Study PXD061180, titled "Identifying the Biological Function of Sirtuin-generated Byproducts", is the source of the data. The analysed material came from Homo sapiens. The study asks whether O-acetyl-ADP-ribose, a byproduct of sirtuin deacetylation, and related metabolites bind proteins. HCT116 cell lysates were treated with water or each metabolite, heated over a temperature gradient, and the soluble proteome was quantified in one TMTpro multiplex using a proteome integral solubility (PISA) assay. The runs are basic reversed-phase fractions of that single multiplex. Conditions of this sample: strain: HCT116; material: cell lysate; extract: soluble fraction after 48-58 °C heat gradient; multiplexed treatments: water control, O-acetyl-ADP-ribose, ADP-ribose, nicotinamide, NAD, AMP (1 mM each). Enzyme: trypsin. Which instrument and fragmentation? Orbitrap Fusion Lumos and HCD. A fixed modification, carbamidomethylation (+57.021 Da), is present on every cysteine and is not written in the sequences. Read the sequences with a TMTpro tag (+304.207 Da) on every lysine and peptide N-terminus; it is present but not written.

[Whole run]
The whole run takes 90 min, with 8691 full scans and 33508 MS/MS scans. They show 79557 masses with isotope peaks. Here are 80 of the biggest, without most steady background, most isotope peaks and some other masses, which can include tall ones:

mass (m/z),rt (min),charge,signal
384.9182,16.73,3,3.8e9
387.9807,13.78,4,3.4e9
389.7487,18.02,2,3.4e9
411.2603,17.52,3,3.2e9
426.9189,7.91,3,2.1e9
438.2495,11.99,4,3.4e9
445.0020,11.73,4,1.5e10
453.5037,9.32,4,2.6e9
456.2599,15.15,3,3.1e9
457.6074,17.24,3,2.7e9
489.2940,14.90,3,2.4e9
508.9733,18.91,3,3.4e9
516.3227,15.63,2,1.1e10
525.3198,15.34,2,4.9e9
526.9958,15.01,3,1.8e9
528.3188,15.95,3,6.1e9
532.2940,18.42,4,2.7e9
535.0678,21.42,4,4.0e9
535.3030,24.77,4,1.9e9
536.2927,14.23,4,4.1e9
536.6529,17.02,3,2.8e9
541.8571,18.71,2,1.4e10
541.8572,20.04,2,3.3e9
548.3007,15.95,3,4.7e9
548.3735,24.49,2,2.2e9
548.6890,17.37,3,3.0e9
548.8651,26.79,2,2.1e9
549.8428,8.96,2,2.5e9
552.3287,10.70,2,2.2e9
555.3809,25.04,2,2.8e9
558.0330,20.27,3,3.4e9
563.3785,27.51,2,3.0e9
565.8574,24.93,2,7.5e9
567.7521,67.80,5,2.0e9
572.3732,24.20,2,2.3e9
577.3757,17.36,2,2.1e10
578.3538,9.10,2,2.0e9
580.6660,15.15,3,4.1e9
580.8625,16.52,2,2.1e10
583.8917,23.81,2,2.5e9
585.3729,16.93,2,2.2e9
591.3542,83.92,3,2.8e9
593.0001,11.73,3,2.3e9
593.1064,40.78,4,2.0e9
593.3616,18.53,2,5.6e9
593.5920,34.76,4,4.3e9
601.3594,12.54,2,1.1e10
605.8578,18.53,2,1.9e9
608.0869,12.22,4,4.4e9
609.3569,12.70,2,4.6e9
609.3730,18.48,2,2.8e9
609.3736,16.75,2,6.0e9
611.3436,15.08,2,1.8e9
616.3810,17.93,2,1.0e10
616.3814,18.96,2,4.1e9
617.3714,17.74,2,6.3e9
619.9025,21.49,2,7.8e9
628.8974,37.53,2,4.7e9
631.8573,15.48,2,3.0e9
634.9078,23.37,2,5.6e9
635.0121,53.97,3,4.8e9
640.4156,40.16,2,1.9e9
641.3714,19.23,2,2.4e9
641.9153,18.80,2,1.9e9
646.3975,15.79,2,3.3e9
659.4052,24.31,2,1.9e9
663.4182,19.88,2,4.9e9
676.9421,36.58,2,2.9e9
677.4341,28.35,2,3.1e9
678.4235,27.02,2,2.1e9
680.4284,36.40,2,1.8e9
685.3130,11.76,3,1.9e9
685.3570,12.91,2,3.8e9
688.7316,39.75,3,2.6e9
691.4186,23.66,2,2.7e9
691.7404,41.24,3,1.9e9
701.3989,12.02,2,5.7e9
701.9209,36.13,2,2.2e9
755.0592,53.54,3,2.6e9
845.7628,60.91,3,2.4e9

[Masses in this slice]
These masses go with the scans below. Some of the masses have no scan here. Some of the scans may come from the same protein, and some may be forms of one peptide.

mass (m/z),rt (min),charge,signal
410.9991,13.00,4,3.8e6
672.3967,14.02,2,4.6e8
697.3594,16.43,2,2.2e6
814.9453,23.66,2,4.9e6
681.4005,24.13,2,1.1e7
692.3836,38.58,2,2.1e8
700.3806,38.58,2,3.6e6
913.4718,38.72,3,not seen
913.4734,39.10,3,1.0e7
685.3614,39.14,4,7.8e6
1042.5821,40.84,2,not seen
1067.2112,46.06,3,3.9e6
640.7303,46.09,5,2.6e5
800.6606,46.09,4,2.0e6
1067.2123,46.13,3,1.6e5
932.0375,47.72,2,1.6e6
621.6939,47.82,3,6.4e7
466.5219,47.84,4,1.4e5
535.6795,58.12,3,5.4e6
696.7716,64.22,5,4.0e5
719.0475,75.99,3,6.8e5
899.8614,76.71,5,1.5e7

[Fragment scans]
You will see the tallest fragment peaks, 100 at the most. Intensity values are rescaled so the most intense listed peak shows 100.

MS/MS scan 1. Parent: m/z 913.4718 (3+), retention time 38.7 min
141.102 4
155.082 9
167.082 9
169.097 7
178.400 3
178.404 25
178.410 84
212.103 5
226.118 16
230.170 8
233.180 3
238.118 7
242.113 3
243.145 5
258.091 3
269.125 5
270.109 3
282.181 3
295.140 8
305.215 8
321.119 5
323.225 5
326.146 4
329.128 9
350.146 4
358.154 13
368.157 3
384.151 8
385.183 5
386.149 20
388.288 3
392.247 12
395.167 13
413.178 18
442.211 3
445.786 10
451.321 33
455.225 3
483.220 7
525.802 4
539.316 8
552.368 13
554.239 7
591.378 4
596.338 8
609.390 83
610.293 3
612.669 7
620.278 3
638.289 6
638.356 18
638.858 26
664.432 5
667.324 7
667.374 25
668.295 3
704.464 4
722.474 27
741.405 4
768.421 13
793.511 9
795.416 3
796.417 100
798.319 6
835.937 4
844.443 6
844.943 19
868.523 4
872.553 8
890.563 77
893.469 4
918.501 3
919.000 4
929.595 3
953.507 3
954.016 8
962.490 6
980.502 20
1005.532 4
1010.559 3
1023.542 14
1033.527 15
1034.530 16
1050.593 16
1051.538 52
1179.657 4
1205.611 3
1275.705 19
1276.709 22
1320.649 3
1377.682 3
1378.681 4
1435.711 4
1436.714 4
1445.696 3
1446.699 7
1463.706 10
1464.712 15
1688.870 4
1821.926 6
Candidates, best first: {"SFGAEPSAPGGGGSPGACPALGTK": "near certain"}
Ions assigned: [(141.102, "internal-AP-CO"), (155.082, "internal-PG"), (169.097, "internal-AP"), (212.103, "internal-PGG"), (226.118, "internal-APG"), (242.113, "internal-GSP"), (258.091, "internal-CP"), (269.125, "internal-PGGG"), (282.181, "internal-PAL"), (305.215, "tag ion"), (326.146, "internal-PGGGG"), (329.128, "internal-ACP"), (386.149, "internal-PGAC"), (392.247, "b1"), (413.178, "internal-PGGGGS"), (442.211, "internal-CPAL"), (445.786, "y6++"), (451.321, "y1"), (525.802, "y7++"), (539.316, "b2"), (552.368, "y2"), (554.239, "internal-PGACPA"), (591.378, "y3-H2O"), (596.338, "b3"), (609.390, "y3"), (638.356, "y10++"), (638.858, "y10++ isotope"), (667.374, "b4"), (704.464, "y4-H2O"), (722.474, "y4"), (768.421, "a5"), (793.511, "y5"), (796.417, "b5"), (844.443, "y16++"), (872.553, "y6-H2O"), (890.563, "y6"), (893.469, "b6"), (962.490, "b7-H2O"), (980.502, "b7"), (1023.542, "a8"), (1033.527, "b8-H2O"), (1034.530, "b8-H2O isotope"), (1050.593, "y7"), (1051.538, "b8"), (1205.611, "b10"), (1275.705, "y10"), (1276.709, "y10 isotope"), (1435.711, "a14"), (1436.714, "a14 isotope"), (1445.696, "b14-H2O"), (1463.706, "b14"), (1464.712, "b14 isotope")]

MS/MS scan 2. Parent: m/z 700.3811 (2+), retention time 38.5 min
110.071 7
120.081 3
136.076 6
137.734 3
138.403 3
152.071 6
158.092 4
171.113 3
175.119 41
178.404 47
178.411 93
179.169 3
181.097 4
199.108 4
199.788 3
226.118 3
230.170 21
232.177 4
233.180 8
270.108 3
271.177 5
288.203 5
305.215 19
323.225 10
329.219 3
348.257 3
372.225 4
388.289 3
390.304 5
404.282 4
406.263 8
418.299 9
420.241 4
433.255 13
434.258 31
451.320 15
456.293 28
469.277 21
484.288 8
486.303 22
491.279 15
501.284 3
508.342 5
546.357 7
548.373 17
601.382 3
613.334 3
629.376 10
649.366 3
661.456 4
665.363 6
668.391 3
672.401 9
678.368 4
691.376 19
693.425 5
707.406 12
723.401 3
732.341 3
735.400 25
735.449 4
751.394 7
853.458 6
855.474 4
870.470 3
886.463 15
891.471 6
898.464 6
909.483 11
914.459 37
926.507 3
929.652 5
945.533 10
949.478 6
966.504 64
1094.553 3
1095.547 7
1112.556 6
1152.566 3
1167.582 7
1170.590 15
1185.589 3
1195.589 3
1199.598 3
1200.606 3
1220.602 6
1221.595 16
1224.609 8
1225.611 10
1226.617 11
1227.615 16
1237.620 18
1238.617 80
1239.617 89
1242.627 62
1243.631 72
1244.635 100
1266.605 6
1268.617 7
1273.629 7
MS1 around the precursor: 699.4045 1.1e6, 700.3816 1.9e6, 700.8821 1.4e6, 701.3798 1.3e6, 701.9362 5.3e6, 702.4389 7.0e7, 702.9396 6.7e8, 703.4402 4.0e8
Candidates, best first: {"EGP[Oxidation]FYPTLR": "likely"}
Ions assigned: [(120.081, "Imm-F"), (136.076, "Imm-Y"), (158.092, "y1-NH3"), (175.119, "y1"), (271.177, "y2-NH3"), (288.203, "y2"), (305.215, "tag ion"), (372.225, "y3-NH3"), (406.263, "a1"), (434.258, "b1"), (469.277, "y4-NH3"), (486.303, "y4"), (491.279, "b2"), (649.366, "y5"), (691.376, "precursor-H2O++"), (723.401, "a4"), (751.394, "b4"), (886.463, "a5"), (891.471, "y7-H2O"), (909.483, "y7"), (914.459, "b5"), (949.478, "y8-NH3"), (966.504, "y8"), (1094.553, "b7-H2O"), (1112.556, "b7")]

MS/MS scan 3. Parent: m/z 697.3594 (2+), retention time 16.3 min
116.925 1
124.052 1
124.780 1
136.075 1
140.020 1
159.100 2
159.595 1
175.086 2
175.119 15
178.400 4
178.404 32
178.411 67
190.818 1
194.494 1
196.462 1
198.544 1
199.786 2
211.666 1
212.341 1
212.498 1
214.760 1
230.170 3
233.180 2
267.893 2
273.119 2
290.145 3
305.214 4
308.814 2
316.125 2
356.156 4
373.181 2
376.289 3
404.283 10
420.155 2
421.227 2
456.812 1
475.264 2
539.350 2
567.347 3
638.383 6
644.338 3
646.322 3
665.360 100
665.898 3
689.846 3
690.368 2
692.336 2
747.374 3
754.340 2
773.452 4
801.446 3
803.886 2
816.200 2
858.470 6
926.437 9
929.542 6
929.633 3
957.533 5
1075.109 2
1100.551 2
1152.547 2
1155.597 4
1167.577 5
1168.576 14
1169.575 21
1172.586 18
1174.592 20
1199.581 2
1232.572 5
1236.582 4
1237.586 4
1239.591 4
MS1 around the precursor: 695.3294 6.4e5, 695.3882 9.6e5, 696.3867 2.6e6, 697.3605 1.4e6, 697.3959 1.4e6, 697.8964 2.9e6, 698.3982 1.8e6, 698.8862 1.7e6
Candidates, best first: {"VYAYGVM[Oxidation]DR": "very likely"}
Ions assigned: [(136.075, "Imm-Y"), (175.119, "y1"), (273.119, "y2-NH3"), (290.145, "y2"), (305.214, "tag ion"), (373.181, "y3-CH4SO"), (376.289, "a1"), (404.283, "b1"), (420.155, "y3-NH3"), (539.350, "a2"), (567.347, "b2"), (638.383, "b3"), (665.360, "precursor-CH4SO++"), (692.336, "y6-CH4SO"), (773.452, "a4"), (801.446, "b4"), (858.470, "b5"), (926.437, "y8-CH4SO"), (929.542, "a6"), (957.533, "b6"), (1155.597, "b8-CH4SO")]

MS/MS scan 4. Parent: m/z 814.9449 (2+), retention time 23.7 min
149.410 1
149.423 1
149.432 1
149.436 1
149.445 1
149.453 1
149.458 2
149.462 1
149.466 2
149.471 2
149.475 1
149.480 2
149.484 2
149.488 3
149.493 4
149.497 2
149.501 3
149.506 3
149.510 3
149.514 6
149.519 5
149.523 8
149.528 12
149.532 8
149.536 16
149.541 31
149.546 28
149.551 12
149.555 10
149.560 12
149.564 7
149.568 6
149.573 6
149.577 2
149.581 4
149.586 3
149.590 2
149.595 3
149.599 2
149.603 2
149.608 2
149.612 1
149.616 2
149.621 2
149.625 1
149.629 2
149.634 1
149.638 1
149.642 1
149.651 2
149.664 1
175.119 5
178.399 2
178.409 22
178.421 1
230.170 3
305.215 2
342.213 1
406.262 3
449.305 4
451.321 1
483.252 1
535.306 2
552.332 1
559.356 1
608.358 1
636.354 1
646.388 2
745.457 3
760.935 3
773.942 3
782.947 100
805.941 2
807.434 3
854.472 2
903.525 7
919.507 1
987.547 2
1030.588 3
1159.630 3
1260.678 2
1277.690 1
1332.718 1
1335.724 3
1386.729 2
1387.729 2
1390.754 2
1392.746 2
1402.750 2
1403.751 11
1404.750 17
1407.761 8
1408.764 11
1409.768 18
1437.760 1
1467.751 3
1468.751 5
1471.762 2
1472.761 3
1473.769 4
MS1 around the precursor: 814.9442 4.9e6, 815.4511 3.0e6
Candidates, best first: {"TETM[Oxidation]TVSSLAIR": "very likely"}
Ions assigned: [(175.119, "y1"), (305.215, "tag ion"), (342.213, "y3-NH3"), (406.262, "b1"), (535.306, "b2"), (559.356, "y5"), (608.358, "a3"), (636.354, "b3"), (646.388, "y6"), (745.457, "y7"), (782.947, "precursor-CH4SO++"), (805.941, "precursor-H2O++"), (919.507, "b6-CH4SO"), (1030.588, "y10-CH4SO"), (1159.630, "y11-CH4SO"), (1277.690, "b10-CH4SO")]

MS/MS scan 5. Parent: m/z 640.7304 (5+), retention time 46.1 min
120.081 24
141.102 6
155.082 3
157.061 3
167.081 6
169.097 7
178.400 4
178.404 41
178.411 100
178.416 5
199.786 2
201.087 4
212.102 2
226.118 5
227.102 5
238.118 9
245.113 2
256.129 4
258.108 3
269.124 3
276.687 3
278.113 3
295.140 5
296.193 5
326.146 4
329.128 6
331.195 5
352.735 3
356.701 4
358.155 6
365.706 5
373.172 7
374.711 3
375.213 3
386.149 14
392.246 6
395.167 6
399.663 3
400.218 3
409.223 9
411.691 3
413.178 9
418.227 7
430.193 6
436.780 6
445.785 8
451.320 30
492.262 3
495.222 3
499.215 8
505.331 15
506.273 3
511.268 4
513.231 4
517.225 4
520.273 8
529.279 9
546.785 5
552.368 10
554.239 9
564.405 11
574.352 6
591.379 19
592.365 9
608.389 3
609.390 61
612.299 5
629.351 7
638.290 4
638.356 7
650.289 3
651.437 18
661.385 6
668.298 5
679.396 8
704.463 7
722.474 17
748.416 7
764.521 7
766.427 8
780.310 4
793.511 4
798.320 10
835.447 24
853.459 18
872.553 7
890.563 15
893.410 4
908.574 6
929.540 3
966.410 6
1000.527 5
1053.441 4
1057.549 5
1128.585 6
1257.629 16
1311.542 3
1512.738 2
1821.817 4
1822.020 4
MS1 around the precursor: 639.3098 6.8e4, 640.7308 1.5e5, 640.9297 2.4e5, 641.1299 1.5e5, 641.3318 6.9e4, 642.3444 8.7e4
Compared with scan 1, the neutral mass is about 461.22 Da heavier. Shared peaks include scan 1's y1, y2, y3, y4, y5, y6, y6++ and y10++. Moved by the same mass: scan 1's b2 to 1000.527 (b7 here), b3 to 1057.549 (b8 here), b4 to 1128.585 (b9 here), b5 to 1257.629 (b10 here), b8 to 1512.738 (b13 here).
Candidates, best first: {"SISSSSFGAEPSAPGGGGSPGACPALGTK": "near certain"}
Ions assigned: [(120.081, "Imm-F"), (141.102, "internal-AP-CO"), (155.082, "internal-PG"), (169.097, "internal-AP"), (201.087, "internal-AE"), (212.102, "internal-PGG"), (226.118, "internal-APG"), (227.102, "internal-EP"), (238.118, "internal-PSA-H2O"), (256.129, "internal-PSA"), (258.108, "internal-GAE"), (269.124, "internal-PGGG"), (276.687, "y2++"), (296.193, "y3-H2O++"), (326.146, "internal-PGGGG"), (329.128, "internal-ACP"), (352.735, "y4-H2O++"), (386.149, "internal-PGAC"), (392.246, "b1"), (413.178, "internal-PGGGGS"), (436.780, "y6-H2O++"), (445.785, "y6++"), (451.320, "y1"), (505.331, "b2"), (552.368, "y2"), (554.239, "internal-PGACPA"), (574.352, "b3-H2O"), (591.379, "y3-H2O"), (592.365, "b3"), (609.390, "y3"), (629.351, "y10-H2O++"), (638.356, "y10++"), (661.385, "b4-H2O"), (679.396, "b4"), (704.463, "y4-H2O"), (722.474, "y4"), (748.416, "b5-H2O"), (766.427, "b5"), (793.511, "y5"), (835.447, "b6-H2O"), (853.459, "b6"), (872.553, "y6-H2O"), (890.563, "y6"), (1000.527, "b7"), (1057.549, "b8"), (1128.585, "b9"), (1257.629, "b10"), (1512.738, "b13")]

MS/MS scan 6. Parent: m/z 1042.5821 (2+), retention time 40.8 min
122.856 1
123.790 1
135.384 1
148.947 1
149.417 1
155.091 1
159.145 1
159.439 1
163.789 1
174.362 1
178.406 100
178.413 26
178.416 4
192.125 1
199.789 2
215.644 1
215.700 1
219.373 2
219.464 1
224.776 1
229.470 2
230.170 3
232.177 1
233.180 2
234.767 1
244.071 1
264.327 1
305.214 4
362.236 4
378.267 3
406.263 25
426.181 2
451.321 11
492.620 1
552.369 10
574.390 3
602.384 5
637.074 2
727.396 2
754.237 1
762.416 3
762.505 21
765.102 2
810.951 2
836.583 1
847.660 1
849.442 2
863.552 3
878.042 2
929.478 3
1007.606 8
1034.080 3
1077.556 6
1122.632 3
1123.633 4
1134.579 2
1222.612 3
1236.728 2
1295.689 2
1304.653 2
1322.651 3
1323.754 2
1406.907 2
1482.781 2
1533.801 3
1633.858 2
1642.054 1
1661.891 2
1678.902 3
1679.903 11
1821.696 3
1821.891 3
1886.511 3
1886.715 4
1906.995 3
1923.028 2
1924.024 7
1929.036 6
Candidates, best first: {"TPVCSIDGSTPITK": "near certain"}
Ions assigned: [(305.214, "tag ion"), (378.267, "a1"), (406.263, "b1"), (451.321, "y1"), (552.369, "y2"), (574.390, "a3"), (602.384, "b3"), (762.416, "b4"), (762.505, "y4"), (849.442, "b5"), (863.552, "y5"), (1007.606, "y7"), (1077.556, "b7"), (1122.632, "y8"), (1134.579, "b8"), (1304.653, "b10-H2O"), (1322.651, "b10"), (1482.781, "y11"), (1633.858, "b13"), (1678.902, "y13")]

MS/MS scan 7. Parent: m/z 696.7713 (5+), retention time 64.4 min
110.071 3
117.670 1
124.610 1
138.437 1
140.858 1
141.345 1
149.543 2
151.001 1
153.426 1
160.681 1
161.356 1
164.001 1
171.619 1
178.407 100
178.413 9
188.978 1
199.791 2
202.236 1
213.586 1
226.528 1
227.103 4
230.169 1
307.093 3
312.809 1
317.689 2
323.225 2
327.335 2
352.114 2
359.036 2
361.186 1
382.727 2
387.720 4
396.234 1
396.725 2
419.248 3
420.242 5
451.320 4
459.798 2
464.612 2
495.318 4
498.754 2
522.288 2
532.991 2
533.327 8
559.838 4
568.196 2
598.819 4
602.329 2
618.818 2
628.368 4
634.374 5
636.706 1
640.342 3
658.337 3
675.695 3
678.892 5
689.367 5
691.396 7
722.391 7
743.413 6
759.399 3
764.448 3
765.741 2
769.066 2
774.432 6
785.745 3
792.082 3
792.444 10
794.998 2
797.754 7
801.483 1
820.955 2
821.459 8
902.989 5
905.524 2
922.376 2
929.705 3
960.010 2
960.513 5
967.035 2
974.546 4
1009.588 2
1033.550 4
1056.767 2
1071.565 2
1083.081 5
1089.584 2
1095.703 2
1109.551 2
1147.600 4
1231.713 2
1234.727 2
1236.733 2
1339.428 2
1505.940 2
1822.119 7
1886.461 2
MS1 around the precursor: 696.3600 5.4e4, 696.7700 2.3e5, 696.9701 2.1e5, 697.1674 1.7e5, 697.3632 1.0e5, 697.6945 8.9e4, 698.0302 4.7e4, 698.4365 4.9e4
Candidates, best first: {"DITGTLSNPEVFNYGVETHEAYKQR at M+3": "likely"}
Ions assigned: [(110.071, "Imm-H"), (420.242, "b1"), (522.288, "y10+++"), (533.327, "b2"), (634.374, "b3"), (691.396, "b4"), (764.448, "a5"), (774.432, "b5-H2O"), (792.444, "b5"), (905.524, "b6"), (974.546, "b7-H2O"), (1089.584, "b8-NH3")]

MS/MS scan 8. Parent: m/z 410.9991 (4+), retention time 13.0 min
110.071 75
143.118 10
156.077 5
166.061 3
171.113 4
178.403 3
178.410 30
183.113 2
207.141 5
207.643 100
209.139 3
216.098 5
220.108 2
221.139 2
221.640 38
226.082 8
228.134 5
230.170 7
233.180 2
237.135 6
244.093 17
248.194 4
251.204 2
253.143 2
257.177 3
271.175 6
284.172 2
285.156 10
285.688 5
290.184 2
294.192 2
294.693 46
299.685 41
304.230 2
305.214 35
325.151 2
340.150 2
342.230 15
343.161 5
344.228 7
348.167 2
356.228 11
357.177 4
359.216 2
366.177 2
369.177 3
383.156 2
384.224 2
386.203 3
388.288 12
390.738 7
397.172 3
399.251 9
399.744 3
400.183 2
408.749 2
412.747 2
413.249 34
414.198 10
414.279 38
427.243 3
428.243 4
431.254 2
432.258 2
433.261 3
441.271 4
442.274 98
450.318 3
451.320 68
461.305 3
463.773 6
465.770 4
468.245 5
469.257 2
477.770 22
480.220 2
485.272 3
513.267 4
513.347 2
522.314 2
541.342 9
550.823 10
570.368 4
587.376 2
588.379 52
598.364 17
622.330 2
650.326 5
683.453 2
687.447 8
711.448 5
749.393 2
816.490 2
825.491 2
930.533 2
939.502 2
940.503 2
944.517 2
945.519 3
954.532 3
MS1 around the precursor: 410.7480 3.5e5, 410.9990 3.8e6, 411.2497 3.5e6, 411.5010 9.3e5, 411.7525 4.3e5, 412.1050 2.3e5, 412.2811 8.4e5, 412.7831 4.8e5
Candidates, best first: {"HVGLNEVHK": "near certain"}
Ions assigned: [(110.071, "Imm-H"), (143.118, "internal-GL-CO"), (171.113, "internal-GL"), (209.139, "internal-VH-CO"), (216.098, "internal-NE-CO"), (221.640, "b1++"), (226.082, "internal-NE-H2O"), (228.134, "internal-LN"), (237.135, "internal-VH"), (244.093, "internal-NE"), (271.175, "b2++"), (285.156, "internal-GLN"), (294.693, "y2++"), (299.685, "b3++"), (305.214, "tag ion"), (325.151, "internal-NEV-H2O"), (343.161, "internal-NEV"), (344.228, "y3++"), (348.167, "internal-EVH-H2O"), (356.228, "b4++"), (357.177, "internal-LNE"), (366.177, "internal-EVH"), (384.224, "internal-VGLN"), (399.744, "y4-H2O++"), (408.749, "y4++"), (413.249, "b5++"), (414.198, "internal-GLNE"), (414.279, "a1"), (442.274, "b1"), (451.320, "y1"), (465.770, "y5++"), (469.257, "b6-NH3++"), (477.770, "b6++"), (480.220, "internal-NEVH"), (513.347, "a2"), (522.314, "y6++"), (541.342, "b2"), (550.823, "y7++"), (570.368, "a3"), (588.379, "y2"), (598.364, "b3"), (683.453, "a4"), (687.447, "y3"), (711.448, "b4"), (816.490, "y4"), (825.491, "b5"), (930.533, "y5"), (954.532, "b6")]

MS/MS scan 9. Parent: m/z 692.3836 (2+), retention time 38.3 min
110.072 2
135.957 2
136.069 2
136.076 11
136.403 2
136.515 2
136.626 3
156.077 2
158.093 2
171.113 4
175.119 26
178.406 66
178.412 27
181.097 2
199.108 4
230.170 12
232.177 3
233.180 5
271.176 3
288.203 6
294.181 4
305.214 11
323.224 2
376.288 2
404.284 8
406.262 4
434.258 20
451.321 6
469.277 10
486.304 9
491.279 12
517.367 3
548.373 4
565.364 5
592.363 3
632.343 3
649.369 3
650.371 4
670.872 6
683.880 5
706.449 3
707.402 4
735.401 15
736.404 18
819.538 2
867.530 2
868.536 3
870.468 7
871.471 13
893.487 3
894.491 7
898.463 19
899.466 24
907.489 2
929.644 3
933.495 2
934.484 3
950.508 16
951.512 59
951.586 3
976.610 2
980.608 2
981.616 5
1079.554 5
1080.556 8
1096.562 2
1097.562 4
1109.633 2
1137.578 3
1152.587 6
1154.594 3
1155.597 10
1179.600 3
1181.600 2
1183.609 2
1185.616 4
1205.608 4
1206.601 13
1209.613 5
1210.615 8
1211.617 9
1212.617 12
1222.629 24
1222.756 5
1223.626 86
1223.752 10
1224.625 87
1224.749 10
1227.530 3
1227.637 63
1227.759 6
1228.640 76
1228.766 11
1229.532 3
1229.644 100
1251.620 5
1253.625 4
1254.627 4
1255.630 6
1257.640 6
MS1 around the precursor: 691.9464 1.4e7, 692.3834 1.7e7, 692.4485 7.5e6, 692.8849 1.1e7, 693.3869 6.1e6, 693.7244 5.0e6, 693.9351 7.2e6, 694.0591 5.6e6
Candidates, best first: {"EGPFYPTLR": "very likely"}
Ions assigned: [(136.076, "Imm-Y"), (158.093, "y1-NH3"), (175.119, "y1"), (271.176, "y2-NH3"), (288.203, "y2"), (305.214, "tag ion"), (406.262, "a1"), (434.258, "b1"), (469.277, "y4-NH3"), (486.304, "y4"), (491.279, "b2"), (632.343, "y5-NH3"), (649.369, "y5"), (707.402, "a4"), (735.401, "b4"), (870.468, "a5"), (893.487, "y7"), (898.463, "b5"), (950.508, "y8"), (1096.562, "b7")]

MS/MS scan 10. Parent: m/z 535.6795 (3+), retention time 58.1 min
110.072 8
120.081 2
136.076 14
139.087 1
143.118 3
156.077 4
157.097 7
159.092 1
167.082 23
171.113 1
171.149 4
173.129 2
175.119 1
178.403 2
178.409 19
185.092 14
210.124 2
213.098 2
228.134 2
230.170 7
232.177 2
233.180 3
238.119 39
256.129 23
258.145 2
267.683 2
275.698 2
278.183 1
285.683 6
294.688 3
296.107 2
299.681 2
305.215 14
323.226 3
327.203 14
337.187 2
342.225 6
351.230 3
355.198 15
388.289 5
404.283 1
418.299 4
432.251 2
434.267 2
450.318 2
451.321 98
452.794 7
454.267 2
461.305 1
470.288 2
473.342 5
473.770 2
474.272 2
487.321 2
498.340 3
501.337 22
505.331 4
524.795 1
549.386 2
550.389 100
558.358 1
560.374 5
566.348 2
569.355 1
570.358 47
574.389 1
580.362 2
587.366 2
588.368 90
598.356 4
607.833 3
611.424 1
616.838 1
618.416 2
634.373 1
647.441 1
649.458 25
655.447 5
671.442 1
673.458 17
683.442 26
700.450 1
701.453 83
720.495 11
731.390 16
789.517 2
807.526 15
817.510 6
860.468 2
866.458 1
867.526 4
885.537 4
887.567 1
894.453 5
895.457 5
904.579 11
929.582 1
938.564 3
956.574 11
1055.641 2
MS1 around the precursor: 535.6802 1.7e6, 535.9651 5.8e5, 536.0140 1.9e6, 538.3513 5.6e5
Candidates, best first: {"PVSIPSAVVK": "near certain"}
Ions assigned: [(143.118, "internal-AV-CO"), (157.097, "internal-PS-CO"), (167.082, "internal-PS-H2O"), (171.113, "internal-AV"), (185.092, "internal-PS"), (238.119, "internal-PSA-H2O"), (256.129, "internal-PSA"), (258.145, "internal-SAV"), (275.698, "y2++"), (305.215, "tag ion"), (355.198, "internal-PSAV"), (451.321, "y1"), (452.794, "y6++"), (454.267, "internal-PSAVV"), (473.342, "a2"), (501.337, "b2"), (550.389, "y2"), (560.374, "a3"), (570.358, "b3-H2O"), (588.368, "b3"), (649.458, "y3"), (673.458, "a4"), (683.442, "b4-H2O"), (701.453, "b4"), (720.495, "y4"), (789.517, "y5-H2O"), (807.526, "y5"), (867.526, "b6-H2O"), (885.537, "b6"), (904.579, "y6"), (938.564, "b7-H2O"), (956.574, "b7"), (1055.641, "b8")]

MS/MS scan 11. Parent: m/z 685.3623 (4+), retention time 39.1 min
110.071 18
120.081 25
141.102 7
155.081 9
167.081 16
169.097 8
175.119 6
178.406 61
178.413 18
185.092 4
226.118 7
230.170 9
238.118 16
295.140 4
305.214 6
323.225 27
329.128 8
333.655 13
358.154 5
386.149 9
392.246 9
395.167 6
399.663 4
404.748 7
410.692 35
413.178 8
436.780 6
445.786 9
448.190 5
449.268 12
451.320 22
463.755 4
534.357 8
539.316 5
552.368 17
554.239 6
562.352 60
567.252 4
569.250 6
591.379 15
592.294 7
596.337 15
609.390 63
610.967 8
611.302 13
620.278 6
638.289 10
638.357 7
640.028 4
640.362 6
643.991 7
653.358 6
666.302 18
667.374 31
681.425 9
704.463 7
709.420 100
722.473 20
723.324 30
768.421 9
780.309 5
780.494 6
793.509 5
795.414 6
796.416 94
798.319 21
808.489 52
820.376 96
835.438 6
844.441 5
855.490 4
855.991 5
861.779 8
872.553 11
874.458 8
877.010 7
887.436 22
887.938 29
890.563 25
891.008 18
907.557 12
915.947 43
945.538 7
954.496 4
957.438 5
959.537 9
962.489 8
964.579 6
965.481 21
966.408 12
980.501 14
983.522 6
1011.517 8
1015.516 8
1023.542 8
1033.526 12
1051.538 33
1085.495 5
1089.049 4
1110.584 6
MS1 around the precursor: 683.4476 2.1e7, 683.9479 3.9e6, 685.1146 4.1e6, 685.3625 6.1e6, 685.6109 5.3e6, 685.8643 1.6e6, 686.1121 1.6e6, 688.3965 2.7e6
The same neutral mass as scan 1, at another charge and at about the same time. Shared peaks include that scan's y2, y3, y4, y5, y6, y6++, y10++ and y16++.
Candidates, best first: {"SFGAEPSAPGGGGSPGACPALGTK": "very likely"}
Ions assigned: [(120.081, "Imm-F"), (226.118, "internal-APG"), (305.214, "tag ion"), (329.128, "internal-ACP"), (386.149, "internal-PGAC"), (392.246, "b1"), (413.178, "internal-PGGGGS"), (436.780, "y6-H2O++"), (445.786, "y6++"), (451.320, "y1"), (534.357, "y2-H2O"), (539.316, "b2"), (552.368, "y2"), (554.239, "internal-PGACPA"), (591.379, "y3-H2O"), (596.337, "b3"), (609.390, "y3"), (638.357, "y10++"), (667.374, "b4"), (704.463, "y4-H2O"), (722.473, "y4"), (768.421, "a5"), (793.509, "y5"), (796.416, "b5"), (835.438, "y16-H2O++"), (844.441, "y16++"), (872.553, "y6-H2O"), (890.563, "y6"), (962.489, "b7-H2O"), (980.501, "b7"), (1023.542, "a8"), (1033.526, "b8-H2O"), (1051.538, "b8")]

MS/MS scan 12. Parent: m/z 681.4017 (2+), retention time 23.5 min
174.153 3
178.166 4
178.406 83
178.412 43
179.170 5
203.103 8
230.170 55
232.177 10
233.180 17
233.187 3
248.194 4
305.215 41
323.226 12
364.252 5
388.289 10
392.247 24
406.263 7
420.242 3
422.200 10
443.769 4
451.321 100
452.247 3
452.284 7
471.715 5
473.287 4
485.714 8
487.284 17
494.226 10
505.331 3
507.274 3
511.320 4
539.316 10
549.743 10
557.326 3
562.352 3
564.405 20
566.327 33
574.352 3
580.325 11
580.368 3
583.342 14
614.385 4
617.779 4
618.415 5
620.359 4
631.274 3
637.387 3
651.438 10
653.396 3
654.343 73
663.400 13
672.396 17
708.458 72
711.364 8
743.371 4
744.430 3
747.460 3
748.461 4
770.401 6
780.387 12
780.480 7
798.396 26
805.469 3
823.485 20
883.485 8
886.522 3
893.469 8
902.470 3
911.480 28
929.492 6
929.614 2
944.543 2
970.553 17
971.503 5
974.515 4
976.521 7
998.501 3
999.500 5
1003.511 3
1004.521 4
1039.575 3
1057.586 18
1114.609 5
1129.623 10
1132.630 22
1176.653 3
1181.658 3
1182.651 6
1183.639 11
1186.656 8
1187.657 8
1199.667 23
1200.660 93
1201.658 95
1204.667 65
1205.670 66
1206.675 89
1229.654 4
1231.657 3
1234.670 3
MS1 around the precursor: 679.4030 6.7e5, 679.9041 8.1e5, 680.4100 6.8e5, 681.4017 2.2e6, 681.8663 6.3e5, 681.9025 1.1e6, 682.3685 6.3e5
Candidates, best first: {"SFN[Deamidated]GSLK": "near certain"}
Ions assigned: [(305.215, "tag ion"), (364.252, "a1"), (392.247, "b1"), (451.321, "y1"), (511.320, "a2"), (539.316, "b2"), (564.405, "y2"), (651.438, "y3"), (654.343, "b3"), (672.396, "precursor-H2O++"), (708.458, "y4"), (711.364, "b4"), (770.401, "a5"), (780.387, "b5-H2O"), (798.396, "b5"), (805.469, "y5-H2O"), (823.485, "y5"), (883.485, "a6"), (893.469, "b6-H2O"), (911.480, "b6"), (970.553, "y6")]

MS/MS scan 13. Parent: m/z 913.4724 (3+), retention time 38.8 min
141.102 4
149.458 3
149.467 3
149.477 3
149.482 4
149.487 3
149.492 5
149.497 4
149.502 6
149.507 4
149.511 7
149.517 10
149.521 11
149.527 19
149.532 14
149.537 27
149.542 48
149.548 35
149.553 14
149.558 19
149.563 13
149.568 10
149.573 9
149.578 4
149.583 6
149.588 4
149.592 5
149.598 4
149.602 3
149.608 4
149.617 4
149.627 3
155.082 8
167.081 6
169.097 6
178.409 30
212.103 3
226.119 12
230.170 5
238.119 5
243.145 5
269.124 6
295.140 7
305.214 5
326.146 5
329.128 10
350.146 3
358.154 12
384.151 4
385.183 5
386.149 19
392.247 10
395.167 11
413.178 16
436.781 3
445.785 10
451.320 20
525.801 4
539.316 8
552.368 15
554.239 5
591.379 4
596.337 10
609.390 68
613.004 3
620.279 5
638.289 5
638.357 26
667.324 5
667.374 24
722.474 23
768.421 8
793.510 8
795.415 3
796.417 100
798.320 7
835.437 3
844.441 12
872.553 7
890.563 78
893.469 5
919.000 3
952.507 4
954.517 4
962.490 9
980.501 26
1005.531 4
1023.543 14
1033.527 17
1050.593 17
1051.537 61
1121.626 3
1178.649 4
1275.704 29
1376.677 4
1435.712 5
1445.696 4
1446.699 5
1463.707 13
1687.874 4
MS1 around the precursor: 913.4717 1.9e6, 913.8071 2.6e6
The same precursor as scan 1 and at about the same time. Recurring here: scan 1's y5, y6, y6++, y7, y7++, y10, y10++ and y16++.
Candidates, best first: {"SFGAEPSAPGGGGSPGACPALGTK": "near certain"}
Ions assigned: [(141.102, "internal-AP-CO"), (155.082, "internal-PG"), (169.097, "internal-AP"), (212.103, "internal-PGG"), (226.119, "internal-APG"), (269.124, "internal-PGGG"), (305.214, "tag ion"), (326.146, "internal-PGGGG"), (329.128, "internal-ACP"), (386.149, "internal-PGAC"), (392.247, "b1"), (413.178, "internal-PGGGGS"), (436.781, "y6-H2O++"), (445.785, "y6++"), (451.320, "y1"), (525.801, "y7++"), (539.316, "b2"), (552.368, "y2"), (554.239, "internal-PGACPA"), (591.379, "y3-H2O"), (596.337, "b3"), (609.390, "y3"), (638.357, "y10++"), (667.374, "b4"), (722.474, "y4"), (768.421, "a5"), (793.510, "y5"), (796.417, "b5"), (835.437, "y16-H2O++"), (844.441, "y16++"), (872.553, "y6-H2O"), (890.563, "y6"), (893.469, "b6"), (952.507, "a7"), (962.490, "b7-H2O"), (980.501, "b7"), (1023.543, "a8"), (1033.527, "b8-H2O"), (1050.593, "y7"), (1051.537, "b8"), (1121.626, "y8"), (1178.649, "y9"), (1275.704, "y10"), (1376.677, "b13"), (1435.712, "a14"), (1445.696, "b14-H2O"), (1446.699, "b14-H2O isotope"), (1463.707, "b14"), (1687.874, "y16")]

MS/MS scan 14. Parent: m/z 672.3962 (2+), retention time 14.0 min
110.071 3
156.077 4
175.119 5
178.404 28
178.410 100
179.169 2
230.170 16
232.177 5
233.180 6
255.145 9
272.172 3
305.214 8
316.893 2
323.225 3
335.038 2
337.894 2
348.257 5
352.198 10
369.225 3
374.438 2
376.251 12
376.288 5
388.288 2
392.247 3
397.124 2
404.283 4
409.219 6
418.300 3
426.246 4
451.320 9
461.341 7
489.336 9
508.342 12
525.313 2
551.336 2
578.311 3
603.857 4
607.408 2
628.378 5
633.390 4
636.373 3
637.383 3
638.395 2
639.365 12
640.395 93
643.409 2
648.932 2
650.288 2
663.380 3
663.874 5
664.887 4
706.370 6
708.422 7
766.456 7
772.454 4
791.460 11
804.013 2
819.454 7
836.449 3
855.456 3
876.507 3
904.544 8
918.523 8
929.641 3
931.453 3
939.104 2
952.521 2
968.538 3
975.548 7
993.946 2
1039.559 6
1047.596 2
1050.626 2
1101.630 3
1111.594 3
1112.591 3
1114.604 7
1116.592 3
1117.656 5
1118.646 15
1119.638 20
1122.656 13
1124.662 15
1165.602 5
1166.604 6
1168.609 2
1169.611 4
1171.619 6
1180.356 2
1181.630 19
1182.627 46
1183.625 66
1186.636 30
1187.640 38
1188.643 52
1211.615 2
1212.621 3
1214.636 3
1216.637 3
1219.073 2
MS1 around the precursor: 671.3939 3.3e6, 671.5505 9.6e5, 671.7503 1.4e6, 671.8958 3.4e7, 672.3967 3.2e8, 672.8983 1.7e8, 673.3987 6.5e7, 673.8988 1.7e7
Candidates, best first: {"AIM[Oxidation]AEGK": "likely"}
Ions assigned: [(305.214, "tag ion"), (348.257, "a1"), (376.251, "b1"), (451.320, "y1"), (461.341, "a2"), (489.336, "b2"), (508.342, "y2"), (636.373, "b3"), (637.383, "y3"), (640.395, "precursor-CH4SO++"), (643.409, "b4-CH4SO"), (708.422, "y4"), (772.454, "b5-CH4SO"), (791.460, "y5-CH4SO"), (836.449, "b5"), (855.456, "y5"), (904.544, "y6-CH4SO"), (968.538, "y6")]

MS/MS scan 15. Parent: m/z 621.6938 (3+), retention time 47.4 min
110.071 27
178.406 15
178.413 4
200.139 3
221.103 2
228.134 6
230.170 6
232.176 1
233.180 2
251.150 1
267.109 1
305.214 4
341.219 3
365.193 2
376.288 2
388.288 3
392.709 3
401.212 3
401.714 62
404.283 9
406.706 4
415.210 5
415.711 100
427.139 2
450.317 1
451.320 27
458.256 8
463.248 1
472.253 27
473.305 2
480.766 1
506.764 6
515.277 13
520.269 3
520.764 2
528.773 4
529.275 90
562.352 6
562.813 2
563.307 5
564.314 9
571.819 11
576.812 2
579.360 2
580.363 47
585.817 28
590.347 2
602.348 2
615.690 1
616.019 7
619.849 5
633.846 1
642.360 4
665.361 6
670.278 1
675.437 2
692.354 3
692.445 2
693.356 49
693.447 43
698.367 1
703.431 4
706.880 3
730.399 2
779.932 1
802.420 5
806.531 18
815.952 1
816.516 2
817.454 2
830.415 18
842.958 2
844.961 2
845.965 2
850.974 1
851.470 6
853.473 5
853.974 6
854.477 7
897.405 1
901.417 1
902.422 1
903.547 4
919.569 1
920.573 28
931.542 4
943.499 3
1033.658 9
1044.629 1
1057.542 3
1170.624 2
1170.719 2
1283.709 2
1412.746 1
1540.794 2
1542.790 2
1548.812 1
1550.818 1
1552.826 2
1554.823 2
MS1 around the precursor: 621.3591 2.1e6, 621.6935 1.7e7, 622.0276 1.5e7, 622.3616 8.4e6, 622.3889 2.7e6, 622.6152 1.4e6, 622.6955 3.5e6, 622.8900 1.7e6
Candidates, best first: {"VCEHLNLLEK": "near certain"}
Ions assigned: [(110.071, "Imm-H"), (200.139, "internal-LN-CO"), (228.134, "internal-LN"), (251.150, "internal-HL"), (267.109, "internal-EH"), (305.214, "tag ion"), (341.219, "internal-LNL"), (365.193, "internal-HLN"), (376.288, "a1"), (404.283, "b1"), (406.706, "b4-H2O++"), (415.711, "b4++"), (427.139, "internal-CEH"), (451.320, "y1"), (463.248, "b5-H2O++"), (472.253, "b5++"), (520.269, "b6-H2O++"), (520.764, "b6-NH3++"), (529.275, "b6++"), (562.352, "y2-H2O"), (564.314, "b2"), (576.812, "b7-H2O++"), (580.363, "y2"), (585.817, "b7++"), (615.690, "precursor-H2O+++"), (616.019, "precursor-NH3+++"), (633.846, "b8-NH3++"), (642.360, "b8++"), (665.361, "a3"), (675.437, "y3-H2O"), (693.356, "b3"), (693.447, "y3"), (698.367, "b9-NH3++"), (706.880, "b9++"), (730.399, "y9++"), (802.420, "a4"), (806.531, "y4"), (830.415, "b4"), (903.547, "y5-NH3"), (920.573, "y5"), (943.499, "b5"), (1033.658, "y6"), (1057.542, "b6"), (1170.624, "b7"), (1170.719, "y7"), (1283.709, "b8"), (1412.746, "b9")]

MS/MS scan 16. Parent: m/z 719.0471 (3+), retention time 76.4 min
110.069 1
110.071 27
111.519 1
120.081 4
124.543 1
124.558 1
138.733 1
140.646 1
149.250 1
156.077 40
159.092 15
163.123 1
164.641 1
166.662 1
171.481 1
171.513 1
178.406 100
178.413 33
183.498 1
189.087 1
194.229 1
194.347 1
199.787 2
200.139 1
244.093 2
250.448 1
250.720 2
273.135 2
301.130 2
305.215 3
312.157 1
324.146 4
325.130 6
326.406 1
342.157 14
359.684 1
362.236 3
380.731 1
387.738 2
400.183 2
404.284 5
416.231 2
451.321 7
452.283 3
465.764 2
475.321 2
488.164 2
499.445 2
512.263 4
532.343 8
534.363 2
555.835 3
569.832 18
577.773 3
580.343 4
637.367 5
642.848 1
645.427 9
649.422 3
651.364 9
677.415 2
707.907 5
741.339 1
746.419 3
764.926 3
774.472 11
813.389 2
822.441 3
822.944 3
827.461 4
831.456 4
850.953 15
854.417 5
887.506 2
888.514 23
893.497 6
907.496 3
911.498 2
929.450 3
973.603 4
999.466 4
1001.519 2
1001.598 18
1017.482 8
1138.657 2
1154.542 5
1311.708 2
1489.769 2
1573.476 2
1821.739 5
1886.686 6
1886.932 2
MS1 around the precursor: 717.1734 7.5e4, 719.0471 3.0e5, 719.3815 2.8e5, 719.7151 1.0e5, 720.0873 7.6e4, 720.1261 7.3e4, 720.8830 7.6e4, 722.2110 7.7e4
Candidates, best first: {"GIGIENIHYLNDGLWH": "near certain"}
Ions assigned: [(110.071, "Imm-H"), (156.077, "y1"), (159.092, "Imm-W"), (244.093, "internal-EN"), (273.135, "internal-HY-CO"), (301.130, "internal-HY"), (305.215, "tag ion"), (324.146, "y2-H2O"), (342.157, "y2"), (362.236, "b1"), (400.183, "internal-LNDG"), (475.321, "b2"), (512.263, "y4"), (532.343, "b3"), (569.832, "b8++"), (577.773, "y9++"), (642.848, "b9-NH3++"), (645.427, "b4"), (651.364, "b9++"), (707.907, "b10++"), (741.339, "y6"), (764.926, "b11++"), (774.472, "b5"), (822.441, "b12++"), (822.944, "b12++ isotope"), (850.953, "b13++"), (854.417, "y7"), (888.514, "b6"), (907.496, "b14++"), (973.603, "a7"), (999.466, "y8-H2O"), (1001.598, "b7"), (1017.482, "y8"), (1138.657, "b8"), (1154.542, "y9")]

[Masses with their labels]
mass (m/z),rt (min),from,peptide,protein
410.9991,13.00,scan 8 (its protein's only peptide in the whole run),HVGLNEVHK,DENND4B (rests on one peptide)
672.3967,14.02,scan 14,AIM[Oxidation]AEGK (uncertain),"MCTS1, if the peptide is right"
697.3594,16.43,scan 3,VYAYGVM[Oxidation]DR,PSMB5
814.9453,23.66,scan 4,TETM[Oxidation]TVSSLAIR,EPB41L1
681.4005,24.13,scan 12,SFN[Deamidated]GSLK,NQO2
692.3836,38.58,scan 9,EGPFYPTLR,MCTS1
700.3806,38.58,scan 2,EGP[Oxidation]FYPTLR (uncertain),"MCTS1, if the peptide is right"
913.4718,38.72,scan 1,SFGAEPSAPGGGGSPGACPALGTK,RTN3
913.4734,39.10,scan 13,SFGAEPSAPGGGGSPGACPALGTK,RTN3
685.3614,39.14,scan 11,SFGAEPSAPGGGGSPGACPALGTK,RTN3
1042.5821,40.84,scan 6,TPVCSIDGSTPITK,RTN3
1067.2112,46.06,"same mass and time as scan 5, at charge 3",SISSSSFGAEPSAPGGGGSPGACPALGTK,RTN3
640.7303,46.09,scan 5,SISSSSFGAEPSAPGGGGSPGACPALGTK,RTN3
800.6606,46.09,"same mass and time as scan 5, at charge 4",SISSSSFGAEPSAPGGGGSPGACPALGTK,RTN3
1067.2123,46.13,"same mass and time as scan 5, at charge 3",SISSSSFGAEPSAPGGGGSPGACPALGTK,RTN3
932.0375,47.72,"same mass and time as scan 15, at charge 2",VCEHLNLLEK,EPB41L1 (or a close relative)
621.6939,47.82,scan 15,VCEHLNLLEK,EPB41L1 (or a close relative)
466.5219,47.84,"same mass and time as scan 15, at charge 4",VCEHLNLLEK,EPB41L1 (or a close relative)
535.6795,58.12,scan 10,PVSIPSAVVK,RTN3
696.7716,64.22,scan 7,DITGTLSNPEVFNYGVETHEAYKQR at M+3 (uncertain),"NQO2, if the peptide is right"
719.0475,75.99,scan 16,GIGIENIHYLNDGLWH,MCTS1 (or a close relative)
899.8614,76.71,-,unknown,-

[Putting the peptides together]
- Scans 1, 5, 6, 10, 11 and 13: 4 peptides of Reticulon-3 (RTN3, O95197). These scans cover residues 12-40, 387-400 and 524-533 of its 1032 residues.
- Scans 4 and 15: 2 peptides of Band 4.1-like protein 1 (EPB41L1, Q9H4G0). These scans cover residues 126-135 and 697-708 of its 881 residues. 1 of the peptides could also come from a close relative.
- Scans 9 and 16: 2 peptides of Malignant T-cell-amplified sequence 1 (MCTS1, Q9ULC4). These scans cover residues 75-83 and 161-176 of its 181 residues. 1 of the peptides could also come from a close relative. Scans 2 and 14 may belong here too.